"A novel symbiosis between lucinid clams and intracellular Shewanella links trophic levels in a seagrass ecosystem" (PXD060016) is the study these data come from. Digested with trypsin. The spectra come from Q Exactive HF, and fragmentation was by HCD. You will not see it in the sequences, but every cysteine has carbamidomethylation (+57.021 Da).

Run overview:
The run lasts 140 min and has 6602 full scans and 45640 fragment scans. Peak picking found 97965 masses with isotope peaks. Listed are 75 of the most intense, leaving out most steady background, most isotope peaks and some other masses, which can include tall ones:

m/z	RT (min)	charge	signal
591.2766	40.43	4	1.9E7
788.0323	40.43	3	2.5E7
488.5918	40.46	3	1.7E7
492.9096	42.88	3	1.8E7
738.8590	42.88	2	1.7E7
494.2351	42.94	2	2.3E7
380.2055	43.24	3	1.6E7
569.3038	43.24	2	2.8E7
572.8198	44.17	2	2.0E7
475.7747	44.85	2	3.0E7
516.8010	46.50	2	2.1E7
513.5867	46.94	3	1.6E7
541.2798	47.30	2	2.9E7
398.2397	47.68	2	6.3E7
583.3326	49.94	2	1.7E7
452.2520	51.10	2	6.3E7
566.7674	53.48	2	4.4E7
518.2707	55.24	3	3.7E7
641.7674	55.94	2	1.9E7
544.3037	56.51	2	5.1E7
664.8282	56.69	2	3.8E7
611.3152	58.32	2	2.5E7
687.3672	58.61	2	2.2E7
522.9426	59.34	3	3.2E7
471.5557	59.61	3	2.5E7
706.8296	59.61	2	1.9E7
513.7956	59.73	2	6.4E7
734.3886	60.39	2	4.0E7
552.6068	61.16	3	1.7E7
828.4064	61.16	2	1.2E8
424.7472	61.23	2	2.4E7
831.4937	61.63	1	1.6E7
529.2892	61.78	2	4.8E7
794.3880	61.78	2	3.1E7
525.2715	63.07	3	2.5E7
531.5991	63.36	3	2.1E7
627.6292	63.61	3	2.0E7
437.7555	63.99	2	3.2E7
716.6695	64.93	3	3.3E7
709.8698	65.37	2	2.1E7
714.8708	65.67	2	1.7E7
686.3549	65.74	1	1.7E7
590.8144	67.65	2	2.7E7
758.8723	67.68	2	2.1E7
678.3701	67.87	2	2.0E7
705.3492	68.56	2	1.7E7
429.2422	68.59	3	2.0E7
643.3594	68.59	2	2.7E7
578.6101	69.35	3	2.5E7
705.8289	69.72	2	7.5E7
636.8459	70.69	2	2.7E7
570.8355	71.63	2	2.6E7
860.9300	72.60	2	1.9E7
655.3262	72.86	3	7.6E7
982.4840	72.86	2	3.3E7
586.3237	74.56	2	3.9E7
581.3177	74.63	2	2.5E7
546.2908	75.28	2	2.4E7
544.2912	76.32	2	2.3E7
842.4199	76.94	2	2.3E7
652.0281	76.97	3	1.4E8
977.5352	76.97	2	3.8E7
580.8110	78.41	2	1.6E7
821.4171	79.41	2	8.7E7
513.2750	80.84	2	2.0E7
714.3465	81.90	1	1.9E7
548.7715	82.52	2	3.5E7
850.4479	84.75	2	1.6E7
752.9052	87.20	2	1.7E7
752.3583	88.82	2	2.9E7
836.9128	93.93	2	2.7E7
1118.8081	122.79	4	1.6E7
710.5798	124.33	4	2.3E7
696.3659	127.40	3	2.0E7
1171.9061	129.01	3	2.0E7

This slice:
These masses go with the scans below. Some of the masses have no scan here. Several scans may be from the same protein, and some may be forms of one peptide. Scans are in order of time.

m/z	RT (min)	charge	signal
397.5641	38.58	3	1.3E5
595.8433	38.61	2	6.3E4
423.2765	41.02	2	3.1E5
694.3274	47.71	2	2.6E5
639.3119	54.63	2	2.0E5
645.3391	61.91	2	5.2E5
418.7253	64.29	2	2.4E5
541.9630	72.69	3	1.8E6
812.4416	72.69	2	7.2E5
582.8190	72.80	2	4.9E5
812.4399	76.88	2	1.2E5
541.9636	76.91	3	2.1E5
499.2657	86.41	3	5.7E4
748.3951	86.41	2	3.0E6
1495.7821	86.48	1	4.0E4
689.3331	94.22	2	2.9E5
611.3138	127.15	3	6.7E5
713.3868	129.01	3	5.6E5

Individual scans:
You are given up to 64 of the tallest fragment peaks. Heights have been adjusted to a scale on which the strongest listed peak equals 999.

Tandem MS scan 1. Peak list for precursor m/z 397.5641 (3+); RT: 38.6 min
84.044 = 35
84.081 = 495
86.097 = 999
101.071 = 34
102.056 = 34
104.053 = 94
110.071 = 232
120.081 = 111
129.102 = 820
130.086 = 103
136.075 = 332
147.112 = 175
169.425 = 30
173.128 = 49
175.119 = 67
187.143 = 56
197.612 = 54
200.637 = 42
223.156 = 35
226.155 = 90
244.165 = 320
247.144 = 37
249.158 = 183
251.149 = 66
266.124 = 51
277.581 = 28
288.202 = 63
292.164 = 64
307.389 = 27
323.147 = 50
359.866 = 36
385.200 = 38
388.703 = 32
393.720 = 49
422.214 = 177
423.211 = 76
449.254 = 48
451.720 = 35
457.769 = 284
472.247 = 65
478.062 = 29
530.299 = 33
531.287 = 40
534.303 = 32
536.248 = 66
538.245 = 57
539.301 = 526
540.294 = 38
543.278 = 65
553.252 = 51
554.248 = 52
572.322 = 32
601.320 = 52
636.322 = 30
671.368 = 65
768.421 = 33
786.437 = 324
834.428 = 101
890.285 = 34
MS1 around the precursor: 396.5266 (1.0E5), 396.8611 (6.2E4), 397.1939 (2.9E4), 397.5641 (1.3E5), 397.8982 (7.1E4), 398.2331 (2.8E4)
Shortlist:
  IYKGKDELPK, high
Protein: Small ribosomal subunit protein uS8 (rpsH, A0A1S2AIR4, Shewanella algae)
Marked peaks: {"84.044": "imm(E-H2O)", "84.081": "imm(K-NH3)", "86.097": "imm(L/I)", "102.056": "imm(E)", "129.102": "y1-H2O", "130.086": "y1-NH3", "136.075": "imm(Y)", "147.112": "y1", "226.155": "y2-H2O", "244.165": "y2", "249.158": "a2", "292.164": "int(YK)", "393.720": "y7^2", "449.254": "y8-NH3^2", "457.769": "y8^2", "530.299": "y9-H2O^2", "539.301": "y9^2", "601.320": "y5", "768.421": "y7-H2O", "786.437": "y7", "834.428": "b7"}

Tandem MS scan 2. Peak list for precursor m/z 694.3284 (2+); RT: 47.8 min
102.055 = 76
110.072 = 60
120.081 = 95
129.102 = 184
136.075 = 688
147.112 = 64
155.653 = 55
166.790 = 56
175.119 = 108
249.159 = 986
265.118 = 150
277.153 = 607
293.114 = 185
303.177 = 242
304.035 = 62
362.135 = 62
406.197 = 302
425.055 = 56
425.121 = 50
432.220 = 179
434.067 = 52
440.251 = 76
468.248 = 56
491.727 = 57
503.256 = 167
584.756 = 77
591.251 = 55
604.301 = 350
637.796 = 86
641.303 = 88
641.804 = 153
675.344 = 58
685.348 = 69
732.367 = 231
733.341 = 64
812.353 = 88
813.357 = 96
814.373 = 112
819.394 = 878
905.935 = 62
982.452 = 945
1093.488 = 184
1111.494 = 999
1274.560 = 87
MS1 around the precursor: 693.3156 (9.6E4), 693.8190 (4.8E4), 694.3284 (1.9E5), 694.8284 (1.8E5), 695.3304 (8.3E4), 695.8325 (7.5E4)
Shortlist:
  LYEYSQTAEQR, high
Protein: 5-(Carboxyamino)imidazole ribonucleotide mutase (purE, A0A9E4KEM5, Candidatus Thiodiazotropha)
Marked peaks: {"102.055": "imm(E)", "136.075": "imm(Y)", "175.119": "y1", "249.159": "a2", "265.118": "int(YE-CO)", "277.153": "b2", "293.114": "int(YE)", "303.177": "y2", "406.197": "b3", "432.220": "y3", "491.727": "y8^2", "503.256": "y4", "604.301": "y5", "732.367": "y6", "819.394": "y7", "982.452": "y8", "1093.488": "y9-H2O", "1111.494": "y9", "1274.560": "y10"}

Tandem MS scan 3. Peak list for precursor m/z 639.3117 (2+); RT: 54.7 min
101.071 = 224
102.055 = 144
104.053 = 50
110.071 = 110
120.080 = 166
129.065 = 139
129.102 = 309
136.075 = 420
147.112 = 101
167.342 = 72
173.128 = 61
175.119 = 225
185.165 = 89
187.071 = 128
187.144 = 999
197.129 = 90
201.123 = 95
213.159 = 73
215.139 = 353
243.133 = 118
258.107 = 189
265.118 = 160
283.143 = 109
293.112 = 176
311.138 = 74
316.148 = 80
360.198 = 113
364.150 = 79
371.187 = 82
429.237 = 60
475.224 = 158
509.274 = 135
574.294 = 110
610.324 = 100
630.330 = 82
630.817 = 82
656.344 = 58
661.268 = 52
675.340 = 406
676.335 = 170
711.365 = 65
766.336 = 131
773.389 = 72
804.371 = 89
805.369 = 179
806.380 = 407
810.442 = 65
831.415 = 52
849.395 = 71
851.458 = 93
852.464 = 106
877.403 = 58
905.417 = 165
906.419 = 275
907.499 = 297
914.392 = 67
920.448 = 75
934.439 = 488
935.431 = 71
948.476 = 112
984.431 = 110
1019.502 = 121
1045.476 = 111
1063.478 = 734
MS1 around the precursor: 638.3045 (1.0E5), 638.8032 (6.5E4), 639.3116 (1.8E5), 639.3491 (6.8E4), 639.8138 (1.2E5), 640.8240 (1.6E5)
Shortlist:
  TIEGAMTVDNAR, high
Protein: 6,7-dimethyl-8-ribityllumazine synthase (ribE, A0A9E4P3L6, Candidatus Thiodiazotropha)
Marked peaks: {"101.071": "int(GA-CO)", "102.055": "imm(E)", "104.053": "imm(M)", "129.065": "int(GA)", "173.128": "int(TV-CO)", "175.119": "y1", "187.071": "int(EG)", "187.144": "a2", "197.129": "b2-H2O", "201.123": "int(TV)", "215.139": "b2", "243.133": "int(IE)", "258.107": "int(EGA)", "316.148": "int(TVD)", "360.198": "y3", "475.224": "y4", "574.294": "y5", "675.340": "y6", "806.380": "y7", "934.439": "y9", "1045.476": "y10-H2O", "1063.478": "y10"}

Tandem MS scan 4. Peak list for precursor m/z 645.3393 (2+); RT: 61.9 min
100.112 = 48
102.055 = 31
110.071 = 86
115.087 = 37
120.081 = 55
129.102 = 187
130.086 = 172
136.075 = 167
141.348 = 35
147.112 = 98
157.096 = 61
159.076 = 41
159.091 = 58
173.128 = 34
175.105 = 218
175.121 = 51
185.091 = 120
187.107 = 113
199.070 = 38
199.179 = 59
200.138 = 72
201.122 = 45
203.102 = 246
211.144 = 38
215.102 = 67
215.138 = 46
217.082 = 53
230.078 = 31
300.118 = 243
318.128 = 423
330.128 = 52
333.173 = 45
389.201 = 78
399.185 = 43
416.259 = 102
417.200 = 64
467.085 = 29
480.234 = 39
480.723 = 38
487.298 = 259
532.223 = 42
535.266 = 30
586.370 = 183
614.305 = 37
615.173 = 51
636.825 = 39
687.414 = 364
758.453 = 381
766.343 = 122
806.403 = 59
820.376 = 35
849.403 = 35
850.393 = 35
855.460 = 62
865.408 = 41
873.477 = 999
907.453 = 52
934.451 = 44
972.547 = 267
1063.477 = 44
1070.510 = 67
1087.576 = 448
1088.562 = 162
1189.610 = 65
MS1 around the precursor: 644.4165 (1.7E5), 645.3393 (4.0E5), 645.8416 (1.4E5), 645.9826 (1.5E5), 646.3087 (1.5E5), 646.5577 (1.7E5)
Shortlist:
  TTDVDATVAQIR, high
Marked peaks: {"173.128": "int(TV-CO)", "175.105": "a2", "175.121": "y1", "185.091": "b2-H2O", "187.107": "int(DV-CO)", "199.070": "int(TD-H2O)", "201.122": "int(TV)", "203.102": "b2", "215.102": "int(DV)", "217.082": "int(TD)", "300.118": "b3-H2O", "318.128": "b3", "330.128": "int(DVD)", "389.201": "a4", "399.185": "b4-H2O", "416.259": "y3", "417.200": "b4", "487.298": "y4", "532.223": "b5", "586.370": "y5", "636.825": "precursor-NH3^2", "687.414": "y6", "758.453": "y7", "855.460": "y8-H2O", "873.477": "y8", "972.547": "y9", "1087.576": "y10"}

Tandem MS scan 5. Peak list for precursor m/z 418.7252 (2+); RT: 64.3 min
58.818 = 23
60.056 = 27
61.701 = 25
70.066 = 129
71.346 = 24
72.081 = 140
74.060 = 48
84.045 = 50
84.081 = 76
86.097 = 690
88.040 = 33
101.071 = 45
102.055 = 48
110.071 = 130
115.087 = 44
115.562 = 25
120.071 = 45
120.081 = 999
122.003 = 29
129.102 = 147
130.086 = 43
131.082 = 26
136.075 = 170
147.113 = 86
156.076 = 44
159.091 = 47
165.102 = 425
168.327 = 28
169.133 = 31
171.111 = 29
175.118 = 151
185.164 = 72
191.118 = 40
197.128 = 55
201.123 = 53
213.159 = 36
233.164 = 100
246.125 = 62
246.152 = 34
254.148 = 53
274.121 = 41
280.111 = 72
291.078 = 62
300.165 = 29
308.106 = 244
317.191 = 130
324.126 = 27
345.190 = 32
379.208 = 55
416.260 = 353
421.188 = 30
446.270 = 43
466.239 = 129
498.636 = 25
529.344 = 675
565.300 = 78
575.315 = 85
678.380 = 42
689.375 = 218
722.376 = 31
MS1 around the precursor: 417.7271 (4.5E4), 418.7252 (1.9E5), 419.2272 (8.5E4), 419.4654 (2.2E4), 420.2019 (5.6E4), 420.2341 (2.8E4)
Shortlist:
  FCLVAAR, high
Protein: 6,7-dimethyl-8-ribityllumazine synthase (ribE, A0A9E4P3L6, Candidatus Thiodiazotropha)
Marked peaks: {"72.081": "imm(V)", "86.097": "imm(L/I)", "120.081": "imm(F)", "171.111": "int(VA)", "175.118": "y1", "185.164": "int(LV-CO)", "213.159": "int(LV)", "246.125": "int(CL-CO)", "246.152": "y2", "274.121": "int(CL)", "280.111": "a2", "300.165": "y3-NH3", "308.106": "b2", "317.191": "y3", "345.190": "y6^2", "416.260": "y4", "421.188": "b3", "529.344": "y5", "689.375": "y6"}

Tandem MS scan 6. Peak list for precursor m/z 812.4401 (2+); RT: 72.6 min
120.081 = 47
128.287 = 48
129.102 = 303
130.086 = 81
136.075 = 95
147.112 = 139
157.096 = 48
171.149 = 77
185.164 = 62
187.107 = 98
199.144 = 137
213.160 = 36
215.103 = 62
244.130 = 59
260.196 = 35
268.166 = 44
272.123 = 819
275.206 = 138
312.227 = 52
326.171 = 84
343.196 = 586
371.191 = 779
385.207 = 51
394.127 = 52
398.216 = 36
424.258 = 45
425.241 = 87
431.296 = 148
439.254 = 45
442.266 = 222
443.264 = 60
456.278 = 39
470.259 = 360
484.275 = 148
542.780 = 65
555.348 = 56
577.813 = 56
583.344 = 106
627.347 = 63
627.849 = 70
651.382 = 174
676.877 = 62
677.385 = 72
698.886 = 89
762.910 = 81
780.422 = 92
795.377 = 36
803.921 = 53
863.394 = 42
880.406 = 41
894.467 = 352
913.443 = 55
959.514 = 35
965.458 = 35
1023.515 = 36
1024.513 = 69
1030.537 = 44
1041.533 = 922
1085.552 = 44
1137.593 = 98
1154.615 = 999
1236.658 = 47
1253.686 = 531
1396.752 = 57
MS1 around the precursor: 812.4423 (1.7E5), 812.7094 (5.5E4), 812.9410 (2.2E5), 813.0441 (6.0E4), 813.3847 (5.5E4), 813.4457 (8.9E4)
Shortlist:
  VGDVVIFNEGYGVKK, high
Protein: Co-chaperonin GroES (groS, A0A1S2ALY9, Shewanella algae)
Marked peaks: {"120.081": "imm(F)", "129.102": "a2", "130.086": "y1-NH3", "136.075": "imm(Y)", "147.112": "y1", "157.096": "b2", "171.149": "int(VV-CO)", "185.164": "int(VI-CO)", "187.107": "int(DV-CO)", "199.144": "int(VV)", "213.160": "int(VI)", "215.103": "int(DV)", "244.130": "a3", "272.123": "b3", "275.206": "y2", "312.227": "int(VVI)", "343.196": "a4", "371.191": "b4", "431.296": "y4", "442.266": "a5", "470.259": "b5", "555.348": "a6", "577.813": "y10^2", "583.344": "b6", "627.347": "y11^2", "627.849": "y11^2 M+1", "651.382": "y6", "676.877": "y12^2", "677.385": "y12^2 M+1", "762.910": "y14^2", "780.422": "y7", "803.921": "precursor-NH3^2", "894.467": "y8", "1023.515": "y9-H2O", "1024.513": "y9-NH3", "1041.533": "y9", "1137.593": "y10-NH3", "1154.615": "y10", "1236.658": "y11-NH3", "1253.686": "y11"}

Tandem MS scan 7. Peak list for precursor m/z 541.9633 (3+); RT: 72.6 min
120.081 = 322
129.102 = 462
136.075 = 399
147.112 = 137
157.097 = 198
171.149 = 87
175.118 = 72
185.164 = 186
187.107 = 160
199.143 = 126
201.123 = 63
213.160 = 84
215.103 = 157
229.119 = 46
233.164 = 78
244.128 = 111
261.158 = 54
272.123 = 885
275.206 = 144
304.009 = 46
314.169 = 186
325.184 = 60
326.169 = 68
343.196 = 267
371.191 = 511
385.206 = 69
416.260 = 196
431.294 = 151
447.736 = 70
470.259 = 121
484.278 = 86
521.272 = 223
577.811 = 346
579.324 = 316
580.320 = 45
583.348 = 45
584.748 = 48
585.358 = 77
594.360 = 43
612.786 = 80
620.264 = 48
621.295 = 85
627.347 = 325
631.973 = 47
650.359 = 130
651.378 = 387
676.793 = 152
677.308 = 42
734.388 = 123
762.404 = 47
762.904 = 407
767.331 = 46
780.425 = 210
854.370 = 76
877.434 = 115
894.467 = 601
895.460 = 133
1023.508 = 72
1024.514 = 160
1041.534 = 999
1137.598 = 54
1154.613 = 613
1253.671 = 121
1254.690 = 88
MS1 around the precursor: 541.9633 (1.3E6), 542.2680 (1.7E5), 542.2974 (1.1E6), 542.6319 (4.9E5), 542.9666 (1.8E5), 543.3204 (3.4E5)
Same neutral mass as scan 6, in a different charge state and at about the same time. The peaks in common include that scan's y7, y8, y9, y10, y10^2, y11, y11^2 and y14^2.
Shortlist:
  VGDVVIFNEGYGVKK, high
Protein: Co-chaperonin GroES (groS, A0A1S2ALY9, Shewanella algae)
Marked peaks: {"120.081": "imm(F)", "129.102": "a2", "136.075": "imm(Y)", "147.112": "y1", "157.097": "b2", "171.149": "int(VV-CO)", "185.164": "int(VI-CO)", "187.107": "int(DV-CO)", "199.143": "int(VV)", "213.160": "int(VI)", "215.103": "int(DV)", "233.164": "int(IF-CO)", "244.128": "a3", "261.158": "int(IF)", "272.123": "b3", "275.206": "y2", "314.169": "int(DVV)", "343.196": "a4", "371.191": "b4", "431.294": "y4", "447.736": "y8^2", "470.259": "b5", "521.272": "y9^2", "577.811": "y10^2", "583.348": "b6", "594.360": "y5", "627.347": "y11^2", "651.378": "y6", "734.388": "y13^2", "762.404": "y7-H2O", "762.904": "y14^2", "780.425": "y7", "877.434": "y8-NH3", "894.467": "y8", "1024.514": "y9-NH3", "1041.534": "y9", "1137.598": "y10-NH3", "1154.613": "y10", "1253.671": "y11"}

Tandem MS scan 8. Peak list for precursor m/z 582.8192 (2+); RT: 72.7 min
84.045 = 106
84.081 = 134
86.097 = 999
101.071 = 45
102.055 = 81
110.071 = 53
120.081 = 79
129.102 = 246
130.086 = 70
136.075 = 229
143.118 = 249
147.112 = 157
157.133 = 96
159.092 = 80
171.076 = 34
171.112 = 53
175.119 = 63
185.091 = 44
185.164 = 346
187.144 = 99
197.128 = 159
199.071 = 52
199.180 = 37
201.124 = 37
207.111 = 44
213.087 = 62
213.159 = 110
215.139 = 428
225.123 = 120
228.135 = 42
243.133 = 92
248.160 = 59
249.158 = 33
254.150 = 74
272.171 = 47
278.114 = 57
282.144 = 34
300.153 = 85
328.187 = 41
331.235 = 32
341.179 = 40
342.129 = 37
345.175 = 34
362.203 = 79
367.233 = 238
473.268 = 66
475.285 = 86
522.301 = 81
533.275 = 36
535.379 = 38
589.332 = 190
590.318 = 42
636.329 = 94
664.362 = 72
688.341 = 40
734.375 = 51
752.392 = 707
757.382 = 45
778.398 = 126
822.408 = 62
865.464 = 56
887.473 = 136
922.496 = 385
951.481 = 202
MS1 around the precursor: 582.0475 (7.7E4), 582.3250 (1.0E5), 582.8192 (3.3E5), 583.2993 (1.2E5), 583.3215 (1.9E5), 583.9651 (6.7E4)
Shortlist: unidentified

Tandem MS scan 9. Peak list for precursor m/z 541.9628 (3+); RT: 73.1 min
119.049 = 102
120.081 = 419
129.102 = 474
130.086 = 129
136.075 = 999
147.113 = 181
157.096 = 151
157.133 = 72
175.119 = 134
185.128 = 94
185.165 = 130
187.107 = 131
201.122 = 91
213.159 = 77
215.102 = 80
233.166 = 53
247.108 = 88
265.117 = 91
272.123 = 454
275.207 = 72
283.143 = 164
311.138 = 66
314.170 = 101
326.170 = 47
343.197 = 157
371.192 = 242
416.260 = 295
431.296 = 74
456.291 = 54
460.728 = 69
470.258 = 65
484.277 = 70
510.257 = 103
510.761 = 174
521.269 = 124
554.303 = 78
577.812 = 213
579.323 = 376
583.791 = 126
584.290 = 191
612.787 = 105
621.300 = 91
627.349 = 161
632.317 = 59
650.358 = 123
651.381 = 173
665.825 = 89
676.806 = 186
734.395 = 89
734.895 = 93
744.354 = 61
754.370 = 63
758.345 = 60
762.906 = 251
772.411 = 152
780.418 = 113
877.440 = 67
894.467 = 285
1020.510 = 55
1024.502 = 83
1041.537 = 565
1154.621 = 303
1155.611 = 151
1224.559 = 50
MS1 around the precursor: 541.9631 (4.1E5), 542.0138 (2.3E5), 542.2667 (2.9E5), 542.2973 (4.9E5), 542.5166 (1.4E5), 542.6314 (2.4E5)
Same neutral mass as scan 6, at another charge and at about the same time. The peaks in common include scan 6's y6, y7, y8, y9, y10, y10^2, y11^2 and y14^2.
Shortlist:
  VGDVVIFNEGYGVKK, high
Protein: Co-chaperonin GroES (groS, A0A1S2ALY9, Shewanella algae)
Marked peaks: {"120.081": "imm(F)", "129.102": "a2", "130.086": "y1-NH3", "136.075": "imm(Y)", "147.113": "y1", "157.096": "b2", "185.165": "int(VI-CO)", "187.107": "int(DV-CO)", "213.159": "int(VI)", "215.102": "int(DV)", "272.123": "b3", "275.207": "y2", "314.170": "int(DVV)", "343.197": "a4", "371.192": "b4", "431.296": "y4", "470.258": "b5", "521.269": "y9^2", "577.812": "y10^2", "627.349": "y11^2", "651.381": "y6", "734.395": "y13^2", "734.895": "y13^2 M+1", "762.906": "y14^2", "780.418": "y7", "877.440": "y8-NH3", "894.467": "y8", "1024.502": "y9-NH3", "1041.537": "y9", "1154.621": "y10"}

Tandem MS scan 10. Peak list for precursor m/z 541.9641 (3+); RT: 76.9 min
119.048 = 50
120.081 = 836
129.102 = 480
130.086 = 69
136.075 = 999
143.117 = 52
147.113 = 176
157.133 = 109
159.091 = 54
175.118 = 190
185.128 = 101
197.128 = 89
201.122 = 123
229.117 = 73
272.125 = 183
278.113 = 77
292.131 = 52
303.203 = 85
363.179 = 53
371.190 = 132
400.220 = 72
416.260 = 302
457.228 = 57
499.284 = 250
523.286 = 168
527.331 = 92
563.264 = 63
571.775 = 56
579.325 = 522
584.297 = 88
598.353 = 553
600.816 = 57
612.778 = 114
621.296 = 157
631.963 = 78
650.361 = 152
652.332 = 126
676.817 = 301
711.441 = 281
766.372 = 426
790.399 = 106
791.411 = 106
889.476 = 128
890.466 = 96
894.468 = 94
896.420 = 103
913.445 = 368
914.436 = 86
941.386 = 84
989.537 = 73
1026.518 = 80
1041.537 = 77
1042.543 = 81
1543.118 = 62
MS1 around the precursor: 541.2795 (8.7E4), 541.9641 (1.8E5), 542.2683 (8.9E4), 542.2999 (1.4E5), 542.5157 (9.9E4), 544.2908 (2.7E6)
Shortlist:
  KVGDVVIFNEGYGVK, high
Protein: Co-chaperonin GroES (groS, A0A1S2ALY9, Shewanella algae)
Marked peaks: {"120.081": "imm(F)", "129.102": "y1-H2O", "130.086": "y1-NH3", "136.075": "imm(Y)", "147.113": "y1", "272.125": "int(VGD)", "278.113": "int(GYG)", "303.203": "y3", "371.190": "int(VGDV)", "400.220": "b4", "457.228": "y8^2", "499.284": "b5", "523.286": "y5", "598.353": "b6", "652.332": "y6", "711.441": "b7", "766.372": "y7", "896.420": "y8-NH3", "913.445": "y8", "1026.518": "y9"}

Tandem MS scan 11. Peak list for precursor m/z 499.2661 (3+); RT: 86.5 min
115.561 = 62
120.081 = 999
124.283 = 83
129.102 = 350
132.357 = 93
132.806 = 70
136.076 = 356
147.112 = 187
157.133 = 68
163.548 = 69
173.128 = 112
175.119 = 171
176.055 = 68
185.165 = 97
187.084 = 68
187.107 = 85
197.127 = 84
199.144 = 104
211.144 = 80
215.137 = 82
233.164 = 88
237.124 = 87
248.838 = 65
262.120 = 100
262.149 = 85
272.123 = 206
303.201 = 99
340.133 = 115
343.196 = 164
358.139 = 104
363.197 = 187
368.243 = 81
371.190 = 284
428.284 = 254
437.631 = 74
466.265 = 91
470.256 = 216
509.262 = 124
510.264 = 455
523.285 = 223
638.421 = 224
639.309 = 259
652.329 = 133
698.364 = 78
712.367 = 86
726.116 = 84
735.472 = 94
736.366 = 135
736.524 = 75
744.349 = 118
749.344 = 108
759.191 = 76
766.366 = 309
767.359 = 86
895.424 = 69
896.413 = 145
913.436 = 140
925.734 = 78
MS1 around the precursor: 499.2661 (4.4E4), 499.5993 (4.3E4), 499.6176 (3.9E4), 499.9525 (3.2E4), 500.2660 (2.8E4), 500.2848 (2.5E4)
Relative to scan 6, this peptide measures about 128.09 Da lighter. Recurring here: that scan's b3, b4, b5 and y1. Shifted by that mass: that scan's y4 to 303.201 (y3 here), y6 to 523.285 (y5 here), y7 to 652.329 (y6 here), y8 to 766.366 (y7 here), y9 to 913.436 (y8 here).
Shortlist:
  VGDVVIFNEGYGVK, high
Protein: Co-chaperonin GroES (groS, A0A1S2ALY9, Shewanella algae)
Marked peaks: {"120.081": "imm(F)", "129.102": "a2", "136.076": "imm(Y)", "147.112": "y1", "199.144": "int(VV)", "262.120": "int(FN)", "262.149": "y5^2", "272.123": "b3", "303.201": "y3", "343.196": "a4", "371.190": "b4", "466.265": "y4", "470.256": "b5", "523.285": "y5", "652.329": "y6", "749.344": "y7-NH3", "766.366": "y7", "895.424": "y8-H2O", "896.413": "y8-NH3", "913.436": "y8"}

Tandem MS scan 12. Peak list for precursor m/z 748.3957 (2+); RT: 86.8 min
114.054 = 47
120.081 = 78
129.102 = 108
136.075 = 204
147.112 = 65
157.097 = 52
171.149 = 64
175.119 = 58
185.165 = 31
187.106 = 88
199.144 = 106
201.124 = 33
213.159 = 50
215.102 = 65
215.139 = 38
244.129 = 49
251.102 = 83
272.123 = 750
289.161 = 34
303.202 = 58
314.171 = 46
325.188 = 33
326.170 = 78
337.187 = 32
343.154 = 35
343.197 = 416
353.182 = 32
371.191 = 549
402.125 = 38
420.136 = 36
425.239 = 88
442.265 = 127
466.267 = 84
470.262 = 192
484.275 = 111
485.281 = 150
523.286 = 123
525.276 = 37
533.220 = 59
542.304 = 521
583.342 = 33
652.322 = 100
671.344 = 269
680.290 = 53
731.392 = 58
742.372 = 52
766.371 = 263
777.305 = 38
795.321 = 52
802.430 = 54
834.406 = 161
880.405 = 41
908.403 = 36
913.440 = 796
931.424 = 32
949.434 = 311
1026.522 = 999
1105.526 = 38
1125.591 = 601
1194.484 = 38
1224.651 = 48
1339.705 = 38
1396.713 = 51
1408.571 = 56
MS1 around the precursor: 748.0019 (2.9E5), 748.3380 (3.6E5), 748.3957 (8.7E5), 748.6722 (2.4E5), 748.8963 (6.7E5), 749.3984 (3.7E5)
Same neutral mass as scan 11, at another charge and at about the same time. Recurring here: that scan's b5, y1, y3, y4, y5, y6, y7 and y8.
Shortlist:
  VGDVVIFNEGYGVK, high
Protein: Co-chaperonin GroES (groS, A0A1S2ALY9, Shewanella algae)
Marked peaks: {"120.081": "imm(F)", "129.102": "a2", "136.075": "imm(Y)", "147.112": "y1", "157.097": "b2", "171.149": "int(VV-CO)", "185.165": "int(VI-CO)", "187.106": "int(DV-CO)", "199.144": "int(VV)", "213.159": "int(VI)", "215.102": "int(DV)", "244.129": "a3", "272.123": "b3", "303.202": "y3", "314.171": "int(DVV)", "343.197": "a4", "353.182": "b4-H2O", "371.191": "b4", "442.265": "a5", "466.267": "y4", "470.262": "b5", "523.286": "y5", "583.342": "b6", "652.322": "y6", "766.371": "y7", "913.440": "y8", "1026.522": "y9", "1125.591": "y10", "1224.651": "y11", "1396.713": "y13"}

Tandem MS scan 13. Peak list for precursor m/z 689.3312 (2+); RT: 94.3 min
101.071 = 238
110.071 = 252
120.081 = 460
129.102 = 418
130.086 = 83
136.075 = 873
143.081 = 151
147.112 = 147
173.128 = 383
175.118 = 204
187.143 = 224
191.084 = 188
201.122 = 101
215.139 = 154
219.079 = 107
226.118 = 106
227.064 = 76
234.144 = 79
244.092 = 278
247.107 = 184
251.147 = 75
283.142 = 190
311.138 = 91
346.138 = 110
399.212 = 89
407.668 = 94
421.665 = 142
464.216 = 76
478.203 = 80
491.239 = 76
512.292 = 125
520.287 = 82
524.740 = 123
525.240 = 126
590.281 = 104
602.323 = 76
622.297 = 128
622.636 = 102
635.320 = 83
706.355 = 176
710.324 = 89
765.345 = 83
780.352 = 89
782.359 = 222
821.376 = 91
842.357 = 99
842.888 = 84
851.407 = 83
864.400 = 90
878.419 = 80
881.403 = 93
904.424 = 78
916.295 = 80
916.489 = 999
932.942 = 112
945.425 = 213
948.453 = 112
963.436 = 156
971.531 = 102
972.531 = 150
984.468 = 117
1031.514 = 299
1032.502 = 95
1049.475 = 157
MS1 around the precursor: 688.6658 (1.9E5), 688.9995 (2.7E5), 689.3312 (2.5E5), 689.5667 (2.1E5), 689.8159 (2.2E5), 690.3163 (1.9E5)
Shortlist:
  SMQDPIADMLTR, high
Protein: Small ribosomal subunit protein uS8 (rpsH, A0A1S2AIR4, Shewanella algae)
Marked peaks: {"101.071": "imm(Q)", "175.118": "y1", "191.084": "a2", "219.079": "b2", "520.287": "y4", "635.320": "y5", "706.355": "y6", "916.489": "y8", "1031.514": "y9"}

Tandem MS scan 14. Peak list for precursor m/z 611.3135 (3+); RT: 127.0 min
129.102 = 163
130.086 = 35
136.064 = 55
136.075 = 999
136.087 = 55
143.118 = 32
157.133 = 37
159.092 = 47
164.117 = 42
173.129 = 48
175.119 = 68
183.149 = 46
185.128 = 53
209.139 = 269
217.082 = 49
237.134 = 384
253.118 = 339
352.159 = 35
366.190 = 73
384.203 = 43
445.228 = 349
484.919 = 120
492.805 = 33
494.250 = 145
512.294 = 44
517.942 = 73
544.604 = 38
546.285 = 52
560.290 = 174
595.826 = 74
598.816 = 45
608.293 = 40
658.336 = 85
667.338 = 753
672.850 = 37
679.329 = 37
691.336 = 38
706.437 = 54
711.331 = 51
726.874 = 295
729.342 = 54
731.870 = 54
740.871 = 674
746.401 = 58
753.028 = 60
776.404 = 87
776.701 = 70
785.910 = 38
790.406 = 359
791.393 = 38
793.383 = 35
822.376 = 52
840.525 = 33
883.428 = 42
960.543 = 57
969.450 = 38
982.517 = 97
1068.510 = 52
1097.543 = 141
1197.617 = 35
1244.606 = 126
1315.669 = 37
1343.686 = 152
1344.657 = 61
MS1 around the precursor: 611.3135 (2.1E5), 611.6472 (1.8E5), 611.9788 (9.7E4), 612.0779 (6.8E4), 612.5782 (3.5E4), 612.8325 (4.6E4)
Shortlist:
  HVFKPMIEHVDFVYA, fairly high
Marked peaks: {"136.075": "imm(Y)", "209.139": "a2", "237.134": "b2", "253.118": "y2", "352.159": "int(HVD)", "366.190": "b3-H2O", "384.203": "b3", "512.294": "b4", "560.290": "b9^2", "658.336": "b11-H2O^2", "667.338": "b11^2", "731.870": "b12-H2O^2", "740.871": "b12^2", "790.406": "b13^2", "982.517": "b8", "1315.669": "b11-H2O"}

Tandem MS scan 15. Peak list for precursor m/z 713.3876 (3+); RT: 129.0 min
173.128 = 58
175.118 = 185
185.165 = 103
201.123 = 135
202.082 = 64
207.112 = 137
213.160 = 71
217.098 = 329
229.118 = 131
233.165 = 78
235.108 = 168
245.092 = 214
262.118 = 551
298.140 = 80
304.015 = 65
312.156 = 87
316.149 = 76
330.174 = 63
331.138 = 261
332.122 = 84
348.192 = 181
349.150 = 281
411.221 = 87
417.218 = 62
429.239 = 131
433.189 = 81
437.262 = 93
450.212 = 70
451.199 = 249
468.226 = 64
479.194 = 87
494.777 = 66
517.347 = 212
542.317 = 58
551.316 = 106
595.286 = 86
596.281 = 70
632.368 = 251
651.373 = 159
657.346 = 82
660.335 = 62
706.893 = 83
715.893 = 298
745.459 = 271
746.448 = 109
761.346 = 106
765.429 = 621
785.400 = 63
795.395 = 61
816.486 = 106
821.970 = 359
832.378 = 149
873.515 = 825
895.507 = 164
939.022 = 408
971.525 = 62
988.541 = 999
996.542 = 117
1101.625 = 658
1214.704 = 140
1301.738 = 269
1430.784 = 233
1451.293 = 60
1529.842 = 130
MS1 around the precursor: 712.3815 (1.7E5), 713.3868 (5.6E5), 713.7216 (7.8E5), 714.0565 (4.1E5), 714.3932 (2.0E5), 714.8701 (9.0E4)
Shortlist:
  FNSFIVESLLDGAIDTLKR, high
Protein: 6,7-dimethyl-8-ribityllumazine synthase (ribE, A0A9E4P3L6, Candidatus Thiodiazotropha)
Marked peaks: {"173.128": "int(SL-CO)", "175.118": "y1", "185.165": "int(IV-CO)", "201.123": "int(SL)", "202.082": "int(NS)", "207.112": "int(SF-CO)", "213.160": "int(IV)", "217.098": "int(SF-H2O)", "229.118": "int(VE)", "235.108": "int(SF)", "245.092": "b2-NH3", "262.118": "b2", "298.140": "int(VES-H2O)", "316.149": "int(VES)", "331.138": "b3-H2O", "332.122": "b3-NH3", "348.192": "int(SFI)", "349.150": "b3", "437.262": "y8^2", "479.194": "b4-NH3", "494.777": "y9^2", "517.347": "y4", "542.317": "y10-H2O^2", "551.316": "y10^2", "632.368": "y5", "651.373": "y12^2", "706.893": "y13-H2O^2", "715.893": "y13^2", "745.459": "y6", "765.429": "y14^2", "816.486": "y7", "821.970": "y15^2", "873.515": "y8", "895.507": "y16^2", "939.022": "y17^2", "971.525": "y9-NH3", "988.541": "y9", "1101.625": "y10", "1214.704": "y11", "1301.738": "y12", "1430.784": "y13", "1529.842": "y14"}

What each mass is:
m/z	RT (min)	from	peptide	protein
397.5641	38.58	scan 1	IYKGKDELPK	rpsH
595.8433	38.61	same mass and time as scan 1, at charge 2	IYKGKDELPK	rpsH
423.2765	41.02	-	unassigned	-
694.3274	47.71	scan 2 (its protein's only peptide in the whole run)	LYEYSQTAEQR	purE (rests on one peptide)
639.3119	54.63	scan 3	TIEGAMTVDNAR	ribE
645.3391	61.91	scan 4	TTDVDATVAQIR	-
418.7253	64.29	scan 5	FCLVAAR	ribE
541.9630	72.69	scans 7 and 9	VGDVVIFNEGYGVKK	groS
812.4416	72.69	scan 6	VGDVVIFNEGYGVKK	groS
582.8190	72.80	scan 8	unassigned	-
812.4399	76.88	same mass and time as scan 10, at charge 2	KVGDVVIFNEGYGVK	groS
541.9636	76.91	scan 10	KVGDVVIFNEGYGVK	groS
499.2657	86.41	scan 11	VGDVVIFNEGYGVK	groS
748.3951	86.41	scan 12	VGDVVIFNEGYGVK	groS
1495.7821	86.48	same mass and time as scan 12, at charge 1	VGDVVIFNEGYGVK	groS
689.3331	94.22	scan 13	SMQDPIADMLTR	rpsH
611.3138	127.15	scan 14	HVFKPMIEHVDFVYA	-
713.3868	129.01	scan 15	FNSFIVESLLDGAIDTLKR	ribE

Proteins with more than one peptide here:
- Scans 1 and 13: 2 peptides of Small ribosomal subunit protein uS8 (rpsH, A0A1S2AIR4, Shewanella algae). These scans cover residues 2-13 and 86-95 of its 131 residues.
- Scans 3, 5 and 15: 3 peptides of 6,7-dimethyl-8-ribityllumazine synthase (ribE, A0A9E4P3L6, Candidatus Thiodiazotropha). These scans cover residues 5-42 of its 156 residues.
- Scans 6, 7, 9, 10, 11 and 12: 3 peptides of Co-chaperonin GroES (groS, A0A1S2ALY9, Shewanella algae). These scans cover residues 60-75 of its 96 residues.